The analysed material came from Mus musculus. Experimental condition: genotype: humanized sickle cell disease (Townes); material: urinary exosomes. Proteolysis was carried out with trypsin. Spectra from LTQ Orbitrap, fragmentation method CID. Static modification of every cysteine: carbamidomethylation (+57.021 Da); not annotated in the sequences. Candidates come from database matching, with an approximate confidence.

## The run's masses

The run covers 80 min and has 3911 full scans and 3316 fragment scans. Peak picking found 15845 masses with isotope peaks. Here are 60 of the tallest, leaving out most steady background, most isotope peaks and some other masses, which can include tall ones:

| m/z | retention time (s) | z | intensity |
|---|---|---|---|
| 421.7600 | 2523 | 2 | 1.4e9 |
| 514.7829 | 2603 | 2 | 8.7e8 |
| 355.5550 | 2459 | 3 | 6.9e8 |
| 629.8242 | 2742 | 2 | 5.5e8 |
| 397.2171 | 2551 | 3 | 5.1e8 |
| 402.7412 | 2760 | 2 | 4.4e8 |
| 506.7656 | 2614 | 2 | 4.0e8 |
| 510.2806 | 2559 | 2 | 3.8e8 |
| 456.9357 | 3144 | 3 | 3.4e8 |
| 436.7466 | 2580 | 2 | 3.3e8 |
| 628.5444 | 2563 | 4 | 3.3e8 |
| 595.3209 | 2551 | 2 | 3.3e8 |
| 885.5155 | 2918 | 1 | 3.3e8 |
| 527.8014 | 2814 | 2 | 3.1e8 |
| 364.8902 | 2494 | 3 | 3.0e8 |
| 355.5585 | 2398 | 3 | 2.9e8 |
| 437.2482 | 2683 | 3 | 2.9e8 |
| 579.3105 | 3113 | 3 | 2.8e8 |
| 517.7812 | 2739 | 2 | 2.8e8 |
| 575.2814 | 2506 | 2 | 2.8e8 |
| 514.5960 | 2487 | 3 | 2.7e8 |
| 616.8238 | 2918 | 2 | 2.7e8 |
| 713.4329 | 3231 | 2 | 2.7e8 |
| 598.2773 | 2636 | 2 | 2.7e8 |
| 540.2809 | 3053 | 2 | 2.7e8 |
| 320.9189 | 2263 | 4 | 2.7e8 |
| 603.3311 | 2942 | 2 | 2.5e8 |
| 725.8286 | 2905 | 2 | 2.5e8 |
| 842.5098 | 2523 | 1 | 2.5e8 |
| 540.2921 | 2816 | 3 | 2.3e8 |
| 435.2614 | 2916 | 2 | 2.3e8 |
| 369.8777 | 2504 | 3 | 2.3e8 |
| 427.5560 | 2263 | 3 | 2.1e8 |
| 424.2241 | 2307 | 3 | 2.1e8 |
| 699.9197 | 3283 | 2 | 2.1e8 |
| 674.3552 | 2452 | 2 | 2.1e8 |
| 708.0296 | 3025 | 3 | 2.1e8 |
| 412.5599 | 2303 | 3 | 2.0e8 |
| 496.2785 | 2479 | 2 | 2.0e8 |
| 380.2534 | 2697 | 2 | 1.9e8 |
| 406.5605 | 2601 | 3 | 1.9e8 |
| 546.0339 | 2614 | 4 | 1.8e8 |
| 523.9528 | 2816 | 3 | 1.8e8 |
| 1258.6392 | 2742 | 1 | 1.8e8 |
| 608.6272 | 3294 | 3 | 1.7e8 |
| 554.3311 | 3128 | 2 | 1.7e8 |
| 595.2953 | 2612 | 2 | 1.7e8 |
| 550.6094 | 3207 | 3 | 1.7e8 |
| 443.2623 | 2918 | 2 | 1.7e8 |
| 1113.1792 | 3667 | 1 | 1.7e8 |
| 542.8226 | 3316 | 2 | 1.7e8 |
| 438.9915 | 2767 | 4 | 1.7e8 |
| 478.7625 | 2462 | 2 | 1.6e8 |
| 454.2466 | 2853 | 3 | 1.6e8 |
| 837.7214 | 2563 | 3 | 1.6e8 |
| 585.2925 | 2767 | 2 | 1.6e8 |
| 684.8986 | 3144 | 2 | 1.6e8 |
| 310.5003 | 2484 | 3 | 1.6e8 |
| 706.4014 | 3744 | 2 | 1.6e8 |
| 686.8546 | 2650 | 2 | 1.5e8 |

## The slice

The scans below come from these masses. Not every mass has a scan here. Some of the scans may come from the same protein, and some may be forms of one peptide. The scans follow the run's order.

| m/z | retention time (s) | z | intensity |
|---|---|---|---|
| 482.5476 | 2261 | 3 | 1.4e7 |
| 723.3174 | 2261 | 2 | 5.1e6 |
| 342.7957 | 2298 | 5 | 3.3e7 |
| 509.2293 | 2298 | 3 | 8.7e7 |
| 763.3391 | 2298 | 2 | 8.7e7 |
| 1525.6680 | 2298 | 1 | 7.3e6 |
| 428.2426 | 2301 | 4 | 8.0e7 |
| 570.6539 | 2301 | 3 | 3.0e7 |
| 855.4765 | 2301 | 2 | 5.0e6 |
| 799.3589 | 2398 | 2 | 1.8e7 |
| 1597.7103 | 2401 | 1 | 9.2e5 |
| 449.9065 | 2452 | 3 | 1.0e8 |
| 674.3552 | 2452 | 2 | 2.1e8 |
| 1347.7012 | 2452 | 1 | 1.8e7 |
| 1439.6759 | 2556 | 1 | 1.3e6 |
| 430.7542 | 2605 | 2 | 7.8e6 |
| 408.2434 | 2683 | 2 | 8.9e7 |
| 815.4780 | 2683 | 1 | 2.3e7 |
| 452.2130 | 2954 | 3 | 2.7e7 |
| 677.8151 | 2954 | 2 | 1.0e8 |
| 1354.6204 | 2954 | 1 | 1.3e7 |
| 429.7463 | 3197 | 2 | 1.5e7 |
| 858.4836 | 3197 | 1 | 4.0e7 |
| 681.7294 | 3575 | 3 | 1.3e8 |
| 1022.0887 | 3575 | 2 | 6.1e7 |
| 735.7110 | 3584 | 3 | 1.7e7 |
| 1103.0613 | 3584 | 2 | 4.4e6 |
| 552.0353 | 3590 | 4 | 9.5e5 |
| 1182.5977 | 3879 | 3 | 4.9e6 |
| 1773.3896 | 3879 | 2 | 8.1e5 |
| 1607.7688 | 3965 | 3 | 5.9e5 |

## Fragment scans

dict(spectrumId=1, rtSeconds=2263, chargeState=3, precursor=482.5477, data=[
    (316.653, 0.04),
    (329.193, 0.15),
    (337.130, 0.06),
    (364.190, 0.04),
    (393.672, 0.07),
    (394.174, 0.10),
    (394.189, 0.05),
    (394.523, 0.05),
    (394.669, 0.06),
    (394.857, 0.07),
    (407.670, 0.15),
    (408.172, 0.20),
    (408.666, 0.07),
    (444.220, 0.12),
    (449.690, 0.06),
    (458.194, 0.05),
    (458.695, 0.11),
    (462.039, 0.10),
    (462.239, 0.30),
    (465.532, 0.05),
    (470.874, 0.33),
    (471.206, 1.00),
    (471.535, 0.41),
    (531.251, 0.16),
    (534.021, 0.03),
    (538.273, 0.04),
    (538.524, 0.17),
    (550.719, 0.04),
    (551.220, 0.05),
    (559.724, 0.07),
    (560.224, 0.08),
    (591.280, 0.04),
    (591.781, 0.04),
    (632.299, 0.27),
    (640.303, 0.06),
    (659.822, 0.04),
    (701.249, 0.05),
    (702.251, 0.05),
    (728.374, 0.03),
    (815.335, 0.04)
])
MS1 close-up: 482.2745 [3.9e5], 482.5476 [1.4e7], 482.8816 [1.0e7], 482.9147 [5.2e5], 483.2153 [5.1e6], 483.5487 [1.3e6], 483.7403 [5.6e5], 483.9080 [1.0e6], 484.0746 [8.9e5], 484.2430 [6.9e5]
Suggested sequence: CSHGCVLTSDGPR [high, 90%]
Source protein: Pro-epidermal growth factor (Egf, P01132)
Explained peaks: y6++ = 316.653 | y3+ = 329.193 | y7-H2O++ = 364.190 | b7++ = 407.670 | y4+ = 444.220 | b8++ = 458.194 | y5+ = 531.251 | y6+ = 632.299 | b6+ = 701.249

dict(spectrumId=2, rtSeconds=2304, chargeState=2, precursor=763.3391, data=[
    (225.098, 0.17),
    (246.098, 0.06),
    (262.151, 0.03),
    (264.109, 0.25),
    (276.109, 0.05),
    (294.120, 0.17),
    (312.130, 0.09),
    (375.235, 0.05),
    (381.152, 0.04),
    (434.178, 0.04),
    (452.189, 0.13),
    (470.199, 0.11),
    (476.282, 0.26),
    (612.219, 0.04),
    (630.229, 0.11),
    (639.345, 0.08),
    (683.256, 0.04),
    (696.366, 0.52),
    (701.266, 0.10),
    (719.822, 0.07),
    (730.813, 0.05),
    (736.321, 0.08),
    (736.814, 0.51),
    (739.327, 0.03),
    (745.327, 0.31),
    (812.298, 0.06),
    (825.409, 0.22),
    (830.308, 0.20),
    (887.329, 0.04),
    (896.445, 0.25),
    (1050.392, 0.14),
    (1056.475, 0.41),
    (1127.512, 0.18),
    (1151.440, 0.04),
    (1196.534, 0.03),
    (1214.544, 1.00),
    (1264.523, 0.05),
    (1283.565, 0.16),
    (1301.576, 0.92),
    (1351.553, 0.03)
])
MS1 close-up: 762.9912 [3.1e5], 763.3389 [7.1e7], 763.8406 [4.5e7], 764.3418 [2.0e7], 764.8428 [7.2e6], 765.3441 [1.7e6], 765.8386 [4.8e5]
Suggested sequence: SHSSACAEGYTLSR [very high, 99%]
Source protein: Pro-epidermal growth factor (Egf, P01132)
Explained peaks: b2+ = 225.098 | y2+ = 262.151 | b3-H2O+ = 294.120 | b3+ = 312.130 | y3+ = 375.235 | b4-H2O+ = 381.152 | b5-H2O+ = 452.189 | b5+ = 470.199 | y4+ = 476.282 | b6-H2O+ = 612.219 | b6+ = 630.229 | y5+ = 639.345 | b7-H2O+ = 683.256 | y6+ = 696.366 | b7+ = 701.266 | y13++ = 719.822 | b8-H2O+ = 812.298 | y7+ = 825.409 | b8+ = 830.308 | b9+ = 887.329 | y8+ = 896.445 | b10+ = 1050.392 | y9+ = 1056.475 | y10+ = 1127.512 | b11+ = 1151.440 | y11-H2O+ = 1196.534 | y11+ = 1214.544 | b12+ = 1264.523 | y12-H2O+ = 1283.565 | y12+ = 1301.576 | b13+ = 1351.553

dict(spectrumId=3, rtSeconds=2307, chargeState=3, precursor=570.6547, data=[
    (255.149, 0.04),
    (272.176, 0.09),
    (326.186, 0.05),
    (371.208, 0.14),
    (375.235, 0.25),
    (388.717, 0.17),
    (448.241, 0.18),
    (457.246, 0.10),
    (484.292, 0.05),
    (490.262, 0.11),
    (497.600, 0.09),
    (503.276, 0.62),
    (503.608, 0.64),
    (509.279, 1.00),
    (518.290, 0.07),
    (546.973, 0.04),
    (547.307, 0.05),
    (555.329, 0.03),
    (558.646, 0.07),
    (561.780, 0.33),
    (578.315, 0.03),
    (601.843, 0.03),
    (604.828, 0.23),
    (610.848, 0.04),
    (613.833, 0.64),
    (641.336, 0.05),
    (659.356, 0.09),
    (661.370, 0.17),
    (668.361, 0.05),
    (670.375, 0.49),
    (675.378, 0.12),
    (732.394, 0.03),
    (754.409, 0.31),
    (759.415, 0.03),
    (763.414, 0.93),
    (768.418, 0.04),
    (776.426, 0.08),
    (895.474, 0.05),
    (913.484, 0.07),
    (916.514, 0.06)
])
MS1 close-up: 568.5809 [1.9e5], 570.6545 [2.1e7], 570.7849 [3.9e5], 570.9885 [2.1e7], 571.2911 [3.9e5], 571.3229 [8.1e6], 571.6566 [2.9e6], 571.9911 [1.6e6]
Suggested sequence: AIWIANKHTGKDTVR [very high, 99%]
Source protein: Pro-epidermal growth factor (Egf, P01132)
Explained peaks: b3+ = 371.208 | y3+ = 375.235 | y7++ = 388.717 | y8-H2O++ = 448.241 | y8++ = 457.246 | b4+ = 484.292 | y4+ = 490.262 | y13+++ = 509.279 | b9++ = 518.290 | y14+++ = 546.973 | y14+++ M+1 = 547.307 | b5+ = 555.329 | y10++ = 578.315 | b11-H2O++ = 601.843 | y11-H2O++ = 604.828 | b11++ = 610.848 | y11++ = 613.833 | b12-H2O++ = 659.356 | y12-H2O++ = 661.370 | b12++ = 668.361 | y12++ = 670.375 | y6+ = 675.378 | y13-H2O++ = 754.409 | b14-H2O++ = 759.415 | y13++ = 763.414 | b14++ = 768.418 | y7+ = 776.426 | y8-H2O+ = 895.474 | y8+ = 913.484 | b8-H2O+ = 916.514

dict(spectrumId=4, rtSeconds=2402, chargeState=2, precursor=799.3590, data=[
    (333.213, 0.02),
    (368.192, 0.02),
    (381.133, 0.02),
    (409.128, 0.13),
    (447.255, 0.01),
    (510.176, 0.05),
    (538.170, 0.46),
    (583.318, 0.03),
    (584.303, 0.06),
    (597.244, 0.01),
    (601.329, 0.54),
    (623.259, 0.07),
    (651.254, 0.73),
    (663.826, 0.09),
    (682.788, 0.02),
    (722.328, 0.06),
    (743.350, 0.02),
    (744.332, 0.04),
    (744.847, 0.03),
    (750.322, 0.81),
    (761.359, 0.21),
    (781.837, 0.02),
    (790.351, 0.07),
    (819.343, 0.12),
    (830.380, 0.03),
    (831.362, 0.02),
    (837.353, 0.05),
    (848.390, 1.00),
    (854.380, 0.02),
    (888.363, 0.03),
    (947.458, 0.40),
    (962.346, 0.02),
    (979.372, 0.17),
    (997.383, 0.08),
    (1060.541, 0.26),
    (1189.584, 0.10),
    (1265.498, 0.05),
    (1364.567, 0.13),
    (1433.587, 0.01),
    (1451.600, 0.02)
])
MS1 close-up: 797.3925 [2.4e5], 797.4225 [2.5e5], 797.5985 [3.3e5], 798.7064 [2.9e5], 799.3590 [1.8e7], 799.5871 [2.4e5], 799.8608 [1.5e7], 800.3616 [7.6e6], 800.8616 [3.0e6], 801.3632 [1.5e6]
Suggested sequence: [Gln->pyro-Glu]-QCHELVSCPGNVSK [very high, 99%]
Source protein: Pro-epidermal growth factor (Egf, P01132)
Explained peaks: y3+ = 333.213 | PGNV internal = 368.192 | a3+ = 381.133 | b3+ = 409.128 | y4+ = 447.255 | a4+ = 510.176 | b4+ = 538.170 | y6-H2O+ = 583.318 | y6-NH3+ = 584.303 | y6+ = 601.329 | a5+ = 623.259 | b5+ = 651.254 | y12++ = 663.826 | b12++ = 682.788 | a6+ = 722.328 | y7-H2O+ = 743.350 | y7-NH3+ = 744.332 | b6+ = 750.322 | y7+ = 761.359 | precursor-H2O++ = 790.351 | b7-H2O+ = 819.343 | y8-H2O+ = 830.380 | y8-NH3+ = 831.362 | b7+ = 837.353 | y8+ = 848.390 | y9+ = 947.458 | b8-H2O+ = 979.372 | b8+ = 997.383 | y10+ = 1060.541 | y11+ = 1189.584 | b11+ = 1265.498 | b12+ = 1364.567 | b13-H2O+ = 1433.587 | b13+ = 1451.600

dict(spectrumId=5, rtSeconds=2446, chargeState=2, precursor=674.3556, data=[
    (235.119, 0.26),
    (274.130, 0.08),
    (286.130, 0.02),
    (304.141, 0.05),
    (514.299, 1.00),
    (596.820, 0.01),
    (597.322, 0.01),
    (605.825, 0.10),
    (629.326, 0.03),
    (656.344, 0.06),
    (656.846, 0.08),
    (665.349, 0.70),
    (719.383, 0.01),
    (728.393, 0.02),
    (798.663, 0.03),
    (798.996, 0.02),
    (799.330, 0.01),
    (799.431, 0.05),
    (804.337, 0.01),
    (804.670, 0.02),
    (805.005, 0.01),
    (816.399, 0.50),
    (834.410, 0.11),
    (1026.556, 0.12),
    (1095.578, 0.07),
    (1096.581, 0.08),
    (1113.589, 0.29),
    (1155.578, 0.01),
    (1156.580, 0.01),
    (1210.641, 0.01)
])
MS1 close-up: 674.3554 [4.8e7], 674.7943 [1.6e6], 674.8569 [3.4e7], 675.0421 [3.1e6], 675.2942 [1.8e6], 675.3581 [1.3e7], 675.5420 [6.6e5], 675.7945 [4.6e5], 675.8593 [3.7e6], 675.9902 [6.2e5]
Suggested sequence: HPSNIAVDPIER [very high, 99%]
Source protein: Pro-epidermal growth factor (Egf, P01132)
Explained peaks: b2+ = 235.119 | b3-H2O+ = 304.141 | y4+ = 514.299 | y11-H2O++ = 596.820 | y11-H2O++ M+1 = 597.322 | y11++ = 605.825 | y5+ = 629.326 | precursor-H2O++ = 665.349 | b7+ = 719.383 | y6+ = 728.393 | y7+ = 799.431 | b8-H2O+ = 816.399 | b8+ = 834.410 | y9+ = 1026.556 | y10-H2O+ = 1095.578 | y10-H2O+ M+1 = 1096.581 | y10+ = 1113.589 | b11-H2O+ = 1155.578 | b11-H2O+ M+1 = 1156.580 | y11+ = 1210.641

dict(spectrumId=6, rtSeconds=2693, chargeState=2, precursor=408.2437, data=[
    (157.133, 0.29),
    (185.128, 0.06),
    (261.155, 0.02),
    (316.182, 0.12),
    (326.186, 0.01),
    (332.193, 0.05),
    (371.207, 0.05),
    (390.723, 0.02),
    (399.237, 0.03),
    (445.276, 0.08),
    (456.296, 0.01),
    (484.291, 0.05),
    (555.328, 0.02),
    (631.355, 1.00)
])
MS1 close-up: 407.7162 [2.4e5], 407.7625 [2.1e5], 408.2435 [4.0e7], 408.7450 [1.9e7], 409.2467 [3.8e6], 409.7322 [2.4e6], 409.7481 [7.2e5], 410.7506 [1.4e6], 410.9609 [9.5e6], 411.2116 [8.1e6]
Relative to scan 3, the neutral mass is about 894.47 Da lighter. Shared peaks include that scan's b3+, b4+ and b5+. Shifted by that mass, divided by the ion's charge: that scan's y13++ to 316.182 (y5++ here).
Suggested sequence: AIWIANK [very high, 98%]
Source protein: Pro-epidermal growth factor (Egf, P01132)
Explained peaks: a2+ = 157.133 | b2+ = 185.128 | y2+ = 261.155 | y5++ = 316.182 | y3+ = 332.193 | b3+ = 371.207 | precursor-H2O++ = 399.237 | y4+ = 445.276 | a4+ = 456.296 | b4+ = 484.291 | b5+ = 555.328 | y5+ = 631.355

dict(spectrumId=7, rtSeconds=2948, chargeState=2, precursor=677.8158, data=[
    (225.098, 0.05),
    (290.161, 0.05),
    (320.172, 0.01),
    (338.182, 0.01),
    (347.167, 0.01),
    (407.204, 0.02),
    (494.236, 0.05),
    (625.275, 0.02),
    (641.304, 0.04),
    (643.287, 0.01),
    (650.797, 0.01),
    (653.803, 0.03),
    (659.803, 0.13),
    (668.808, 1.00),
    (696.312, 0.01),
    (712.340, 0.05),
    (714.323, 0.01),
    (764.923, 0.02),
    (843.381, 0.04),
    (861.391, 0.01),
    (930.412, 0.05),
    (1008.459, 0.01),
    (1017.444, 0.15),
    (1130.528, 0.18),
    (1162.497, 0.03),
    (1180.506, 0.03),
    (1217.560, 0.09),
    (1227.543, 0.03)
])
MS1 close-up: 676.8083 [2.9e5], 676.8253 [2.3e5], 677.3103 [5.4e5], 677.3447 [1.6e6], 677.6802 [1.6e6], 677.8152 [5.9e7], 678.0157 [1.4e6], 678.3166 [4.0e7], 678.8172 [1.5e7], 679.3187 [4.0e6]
Suggested sequence: HSLSSMAFFGDR [very high, 99%]
Source protein: Pro-epidermal growth factor (Egf, P01132)
Explained peaks: b2+ = 225.098 | b3-H2O+ = 320.172 | b3+ = 338.182 | y3+ = 347.167 | b4-H2O+ = 407.204 | y4+ = 494.236 | b6-H2O+ = 625.275 | y5+ = 641.304 | b6+ = 643.287 | precursor-H2O++ = 668.808 | b7-H2O+ = 696.312 | y6+ = 712.340 | b7+ = 714.323 | y7+ = 843.381 | b8+ = 861.391 | y8+ = 930.412 | b9+ = 1008.459 | y9+ = 1017.444 | y10+ = 1130.528 | b11-H2O+ = 1162.497 | b11+ = 1180.506 | y11+ = 1217.560

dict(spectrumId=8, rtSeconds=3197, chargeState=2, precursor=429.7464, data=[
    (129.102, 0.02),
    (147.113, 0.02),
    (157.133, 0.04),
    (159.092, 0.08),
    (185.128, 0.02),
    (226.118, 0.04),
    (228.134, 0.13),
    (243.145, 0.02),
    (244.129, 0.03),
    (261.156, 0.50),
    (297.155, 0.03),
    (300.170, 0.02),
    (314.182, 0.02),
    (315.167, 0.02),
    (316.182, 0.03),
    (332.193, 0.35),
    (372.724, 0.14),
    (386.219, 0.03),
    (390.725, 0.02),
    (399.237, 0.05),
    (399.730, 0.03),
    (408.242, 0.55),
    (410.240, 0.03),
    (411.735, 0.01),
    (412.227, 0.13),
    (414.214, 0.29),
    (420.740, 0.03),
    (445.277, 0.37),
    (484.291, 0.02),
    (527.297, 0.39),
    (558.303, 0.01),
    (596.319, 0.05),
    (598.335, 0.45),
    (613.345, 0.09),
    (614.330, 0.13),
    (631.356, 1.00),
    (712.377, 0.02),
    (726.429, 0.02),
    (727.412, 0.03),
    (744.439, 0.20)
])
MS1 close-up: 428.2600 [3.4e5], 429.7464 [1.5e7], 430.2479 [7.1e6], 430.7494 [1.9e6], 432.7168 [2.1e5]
Against scan 6, the neutral mass is about 43.01 Da heavier. Shared peaks include that scan's y2+, y3+, y4+, y5+ and y5++. Moved by the same mass: that scan's b2+ to 228.134, b3+ to 414.214, b4+ to 527.297, b5+ to 598.335.
Suggested sequence: [Carbamyl]-AIWIANK [high, 90%]
Source protein: Pro-epidermal growth factor (Egf, P01132)
Explained peaks: y1-H2O+ = 129.102 | y1+ = 147.113 | IA-CO internal = 157.133 | immonium W = 159.092 | IA internal = 185.128 | b2+ = 228.134 | y2-H2O+ = 243.145 | y2-NH3+ = 244.129 | y2+ = 261.156 | IW internal = 300.170 | y3-H2O+ = 314.182 | y3-NH3+ = 315.167 | y5++ = 316.182 | y3+ = 332.193 | y6++ = 372.724 | a3+ = 386.219 | b3+ = 414.214 | precursor-H2O++ = 420.740 | y4+ = 445.277 | IWIA internal = 484.291 | b4+ = 527.297 | b5+ = 598.335 | y5-NH3+ = 614.330 | y5+ = 631.356 | b6+ = 712.377 | y6-NH3+ = 727.412 | y6+ = 744.439

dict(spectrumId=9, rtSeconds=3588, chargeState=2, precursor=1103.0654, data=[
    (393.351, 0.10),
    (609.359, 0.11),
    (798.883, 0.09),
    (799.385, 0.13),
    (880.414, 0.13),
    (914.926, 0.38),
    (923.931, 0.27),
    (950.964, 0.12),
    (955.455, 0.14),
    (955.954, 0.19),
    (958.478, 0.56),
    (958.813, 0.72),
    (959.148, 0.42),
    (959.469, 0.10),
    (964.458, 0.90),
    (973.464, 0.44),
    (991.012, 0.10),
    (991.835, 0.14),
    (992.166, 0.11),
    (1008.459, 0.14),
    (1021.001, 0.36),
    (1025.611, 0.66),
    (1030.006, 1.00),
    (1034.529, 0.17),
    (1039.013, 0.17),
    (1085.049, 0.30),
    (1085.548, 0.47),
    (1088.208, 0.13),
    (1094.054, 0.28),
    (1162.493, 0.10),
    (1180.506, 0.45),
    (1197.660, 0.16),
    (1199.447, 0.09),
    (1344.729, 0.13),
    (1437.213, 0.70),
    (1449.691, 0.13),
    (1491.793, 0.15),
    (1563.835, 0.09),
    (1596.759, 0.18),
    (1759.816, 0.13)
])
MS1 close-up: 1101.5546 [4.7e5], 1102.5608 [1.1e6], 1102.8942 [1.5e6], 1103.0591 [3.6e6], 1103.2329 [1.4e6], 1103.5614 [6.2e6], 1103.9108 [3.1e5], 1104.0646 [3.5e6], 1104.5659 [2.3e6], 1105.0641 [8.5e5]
Compared with scan 7, the neutral mass is about 850.50 Da heavier. Recurring here: that scan's b9+ and b11+. Shifted by that mass: that scan's y3+ to 1197.660 (y10+ here), y4+ to 1344.729 (y11+ here), y5+ to 1491.793 (y12+ here).
Suggested sequence: HSLSSMAFFGDRIFYSVLK [very high, 99%]
Source protein: Pro-epidermal growth factor (Egf, P01132)
Explained peaks: y5+ = 609.359 | b14++ = 798.883 | b14++ M+1 = 799.385 | b15++ = 880.414 | b16-H2O++ = 914.926 | b16++ = 923.931 | b17-H2O++ = 964.458 | b17++ = 973.464 | y17++ = 991.012 | b9+ = 1008.459 | b18-H2O++ = 1021.001 | y8+ = 1025.611 | b18++ = 1030.006 | y18++ = 1034.529 | precursor-H2O++ = 1094.054 | b11-H2O+ = 1162.493 | b11+ = 1180.506 | y10+ = 1197.660 | y11+ = 1344.729 | b13+ = 1449.691 | y12+ = 1491.793 | b14+ = 1596.759 | b15+ = 1759.816

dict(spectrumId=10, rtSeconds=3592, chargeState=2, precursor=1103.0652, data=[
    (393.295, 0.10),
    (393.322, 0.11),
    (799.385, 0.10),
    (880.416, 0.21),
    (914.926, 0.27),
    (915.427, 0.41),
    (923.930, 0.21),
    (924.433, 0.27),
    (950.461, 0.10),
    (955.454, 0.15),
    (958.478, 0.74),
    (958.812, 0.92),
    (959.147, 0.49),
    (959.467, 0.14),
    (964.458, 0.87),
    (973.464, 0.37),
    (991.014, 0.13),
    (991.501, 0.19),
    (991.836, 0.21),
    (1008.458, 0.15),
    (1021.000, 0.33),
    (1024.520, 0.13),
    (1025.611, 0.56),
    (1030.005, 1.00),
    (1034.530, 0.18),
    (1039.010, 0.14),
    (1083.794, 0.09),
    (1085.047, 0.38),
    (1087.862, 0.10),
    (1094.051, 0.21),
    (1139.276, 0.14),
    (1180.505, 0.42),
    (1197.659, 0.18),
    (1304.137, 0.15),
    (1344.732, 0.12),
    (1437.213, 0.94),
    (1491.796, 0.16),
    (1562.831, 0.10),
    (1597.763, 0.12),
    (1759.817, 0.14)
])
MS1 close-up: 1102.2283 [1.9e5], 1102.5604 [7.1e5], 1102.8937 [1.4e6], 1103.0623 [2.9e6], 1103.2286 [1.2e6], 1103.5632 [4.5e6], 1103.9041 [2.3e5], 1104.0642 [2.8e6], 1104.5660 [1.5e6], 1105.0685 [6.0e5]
Same precursor as scan 9 and at about the same time. Recurring here: scan 9's b17++, b18++, y8+, y10+, y11+, y12+, y17++ and y18++.
Suggested sequence: HSLSSMAFFGDRIFYSVLK [very high, 99%]
Source protein: Pro-epidermal growth factor (Egf, P01132)
Explained peaks: b15++ = 880.416 | b16-H2O++ = 914.926 | b16-H2O++ M+1 = 915.427 | b16++ = 923.930 | b16++ M+1 = 924.433 | b17-H2O++ = 964.458 | b17++ = 973.464 | y17++ = 991.014 | b9+ = 1008.458 | b18-H2O++ = 1021.000 | y8+ = 1025.611 | b18++ = 1030.005 | y18++ = 1034.530 | precursor-H2O++ = 1094.051 | b11+ = 1180.505 | y10+ = 1197.659 | y11+ = 1344.732 | y12+ = 1491.796 | y13+ = 1562.831 | b15+ = 1759.817

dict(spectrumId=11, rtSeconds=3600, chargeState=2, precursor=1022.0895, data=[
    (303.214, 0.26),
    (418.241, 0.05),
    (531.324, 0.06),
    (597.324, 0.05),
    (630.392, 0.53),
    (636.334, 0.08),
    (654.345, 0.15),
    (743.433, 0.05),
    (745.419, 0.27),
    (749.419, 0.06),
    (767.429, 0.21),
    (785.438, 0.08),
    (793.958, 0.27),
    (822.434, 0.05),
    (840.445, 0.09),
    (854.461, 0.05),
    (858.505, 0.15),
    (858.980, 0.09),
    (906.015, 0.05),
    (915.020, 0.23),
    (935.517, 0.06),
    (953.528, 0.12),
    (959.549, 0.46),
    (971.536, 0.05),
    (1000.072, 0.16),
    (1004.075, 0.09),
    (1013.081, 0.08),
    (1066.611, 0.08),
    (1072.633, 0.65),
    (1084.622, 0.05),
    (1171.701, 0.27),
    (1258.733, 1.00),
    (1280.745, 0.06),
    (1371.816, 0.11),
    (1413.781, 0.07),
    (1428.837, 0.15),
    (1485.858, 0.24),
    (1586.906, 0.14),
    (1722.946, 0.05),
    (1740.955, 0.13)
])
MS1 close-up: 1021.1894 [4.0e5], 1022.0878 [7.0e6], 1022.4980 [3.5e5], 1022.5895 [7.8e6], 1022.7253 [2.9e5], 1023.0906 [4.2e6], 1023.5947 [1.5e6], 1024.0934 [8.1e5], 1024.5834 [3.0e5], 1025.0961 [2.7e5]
Suggested sequence: TLLETGGISVLTLDVLDKR [very high, 99%]
Source protein: Pro-epidermal growth factor (Egf, P01132)
Explained peaks: y2+ = 303.214 | y3+ = 418.241 | y4+ = 531.324 | b6-H2O+ = 597.324 | y5+ = 630.392 | b7-H2O+ = 654.345 | y14++ = 743.433 | y6+ = 745.419 | b8-H2O+ = 767.429 | b8+ = 785.438 | y15++ = 793.958 | b9-H2O+ = 854.461 | y7+ = 858.505 | y17-H2O++ = 906.015 | y17++ = 915.020 | b10-H2O+ = 953.528 | y8+ = 959.549 | b10+ = 971.536 | precursor-H2O++ = 1013.081 | b11-H2O+ = 1066.611 | y9+ = 1072.633 | b11+ = 1084.622 | y10+ = 1171.701 | y11+ = 1258.733 | b13-H2O+ = 1280.745 | y12+ = 1371.816 | b14+ = 1413.781 | y13+ = 1428.837 | y14+ = 1485.858 | y15+ = 1586.906 | b17-H2O+ = 1722.946 | b17+ = 1740.955

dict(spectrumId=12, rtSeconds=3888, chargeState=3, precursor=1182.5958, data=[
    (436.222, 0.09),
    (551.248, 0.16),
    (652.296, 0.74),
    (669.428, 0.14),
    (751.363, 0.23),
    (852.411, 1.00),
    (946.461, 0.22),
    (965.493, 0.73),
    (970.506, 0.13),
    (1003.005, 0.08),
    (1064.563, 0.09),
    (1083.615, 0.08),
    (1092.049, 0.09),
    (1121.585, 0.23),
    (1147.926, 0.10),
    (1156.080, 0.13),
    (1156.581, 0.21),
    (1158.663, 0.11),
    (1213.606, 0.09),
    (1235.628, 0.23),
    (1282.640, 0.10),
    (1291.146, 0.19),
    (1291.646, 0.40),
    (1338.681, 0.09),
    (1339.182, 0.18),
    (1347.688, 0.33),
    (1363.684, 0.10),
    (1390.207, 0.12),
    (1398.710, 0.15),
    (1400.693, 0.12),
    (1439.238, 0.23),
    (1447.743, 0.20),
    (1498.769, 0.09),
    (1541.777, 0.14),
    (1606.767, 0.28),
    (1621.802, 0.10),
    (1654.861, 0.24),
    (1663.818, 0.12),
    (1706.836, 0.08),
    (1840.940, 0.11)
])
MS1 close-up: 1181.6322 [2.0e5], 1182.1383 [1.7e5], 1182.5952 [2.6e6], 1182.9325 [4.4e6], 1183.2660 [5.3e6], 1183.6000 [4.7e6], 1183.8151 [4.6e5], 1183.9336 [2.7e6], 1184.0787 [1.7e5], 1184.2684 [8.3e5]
Suggested sequence: KVSGLAIDWIDDEVLWVDQQNGVITVTDMTGK [very high, 99%]
Source protein: Pro-epidermal growth factor (Egf, P01132)
Explained peaks: y4+ = 436.222 | y5+ = 551.248 | y6+ = 652.296 | b7+ = 669.428 | y7+ = 751.363 | y8+ = 852.411 | y17++ = 946.461 | y9+ = 965.493 | b17++ = 970.506 | y18++ = 1003.005 | y10+ = 1064.563 | b10+ = 1083.615 | b19++ = 1092.049 | y11+ = 1121.585 | b20++ = 1156.080 | b20++ M+1 = 1156.581 | y12+ = 1235.628 | b23-NH3++ = 1282.640 | b23++ = 1291.146 | b23++ M+1 = 1291.646 | b24-H2O++ = 1338.681 | b24-NH3++ = 1339.182 | b24++ = 1347.688 | y13+ = 1363.684 | b26-NH3++ = 1439.238 | b26++ = 1447.743 | b14+ = 1541.777 | y15+ = 1606.767 | b15+ = 1654.861 | b16+ = 1840.940

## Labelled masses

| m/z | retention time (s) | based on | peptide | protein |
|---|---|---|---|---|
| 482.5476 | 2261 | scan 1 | CSHGCVLTSDGPR | Egf |
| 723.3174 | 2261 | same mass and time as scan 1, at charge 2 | CSHGCVLTSDGPR | Egf |
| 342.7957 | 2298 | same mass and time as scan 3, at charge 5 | AIWIANKHTGKDTVR | Egf |
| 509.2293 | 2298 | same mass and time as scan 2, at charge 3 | SHSSACAEGYTLSR | Egf |
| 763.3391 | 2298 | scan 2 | SHSSACAEGYTLSR | Egf |
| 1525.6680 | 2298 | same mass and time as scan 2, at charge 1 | SHSSACAEGYTLSR | Egf |
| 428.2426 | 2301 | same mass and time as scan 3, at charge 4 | AIWIANKHTGKDTVR | Egf |
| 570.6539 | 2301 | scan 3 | AIWIANKHTGKDTVR | Egf |
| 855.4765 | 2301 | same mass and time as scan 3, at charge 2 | AIWIANKHTGKDTVR | Egf |
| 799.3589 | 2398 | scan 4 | [Gln->pyro-Glu]-QCHELVSCPGNVSK | Egf |
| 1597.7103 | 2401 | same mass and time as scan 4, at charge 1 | [Gln->pyro-Glu]-QCHELVSCPGNVSK | Egf |
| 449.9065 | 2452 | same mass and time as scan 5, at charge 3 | HPSNIAVDPIER | Egf |
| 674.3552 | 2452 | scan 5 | HPSNIAVDPIER | Egf |
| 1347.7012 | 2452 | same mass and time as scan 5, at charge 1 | HPSNIAVDPIER | Egf |
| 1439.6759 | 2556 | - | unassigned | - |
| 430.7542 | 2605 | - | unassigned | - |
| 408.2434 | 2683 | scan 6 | AIWIANK | Egf |
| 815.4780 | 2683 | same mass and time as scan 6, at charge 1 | AIWIANK | Egf |
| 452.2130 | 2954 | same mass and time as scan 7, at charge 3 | HSLSSMAFFGDR | Egf |
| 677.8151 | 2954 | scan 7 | HSLSSMAFFGDR | Egf |
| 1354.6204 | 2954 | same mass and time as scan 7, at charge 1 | HSLSSMAFFGDR | Egf |
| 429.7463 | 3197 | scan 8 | [Carbamyl]-AIWIANK | Egf |
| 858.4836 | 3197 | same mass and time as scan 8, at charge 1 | [Carbamyl]-AIWIANK | Egf |
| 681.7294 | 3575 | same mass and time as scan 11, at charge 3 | TLLETGGISVLTLDVLDKR | Egf |
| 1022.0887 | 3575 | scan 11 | TLLETGGISVLTLDVLDKR | Egf |
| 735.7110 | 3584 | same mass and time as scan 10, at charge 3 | HSLSSMAFFGDRIFYSVLK | Egf |
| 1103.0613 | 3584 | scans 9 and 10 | HSLSSMAFFGDRIFYSVLK | Egf |
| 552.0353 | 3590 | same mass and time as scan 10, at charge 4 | HSLSSMAFFGDRIFYSVLK | Egf |
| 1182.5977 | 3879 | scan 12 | KVSGLAIDWIDDEVLWVDQQNGVITVTDMTGK | Egf |
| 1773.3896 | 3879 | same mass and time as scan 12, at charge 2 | KVSGLAIDWIDDEVLWVDQQNGVITVTDMTGK | Egf |
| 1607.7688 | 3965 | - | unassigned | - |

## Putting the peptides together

- Scans 1, 2, 3, 4, 5, 6, 7, 8, 9, 10, 11 and 12: 10 peptides of Pro-epidermal growth factor (Egf, P01132). These scans cover residues 124-155, 166-177, 201-219, 253-271, 274-288, 342-355 and 400-426 of its 1217 residues.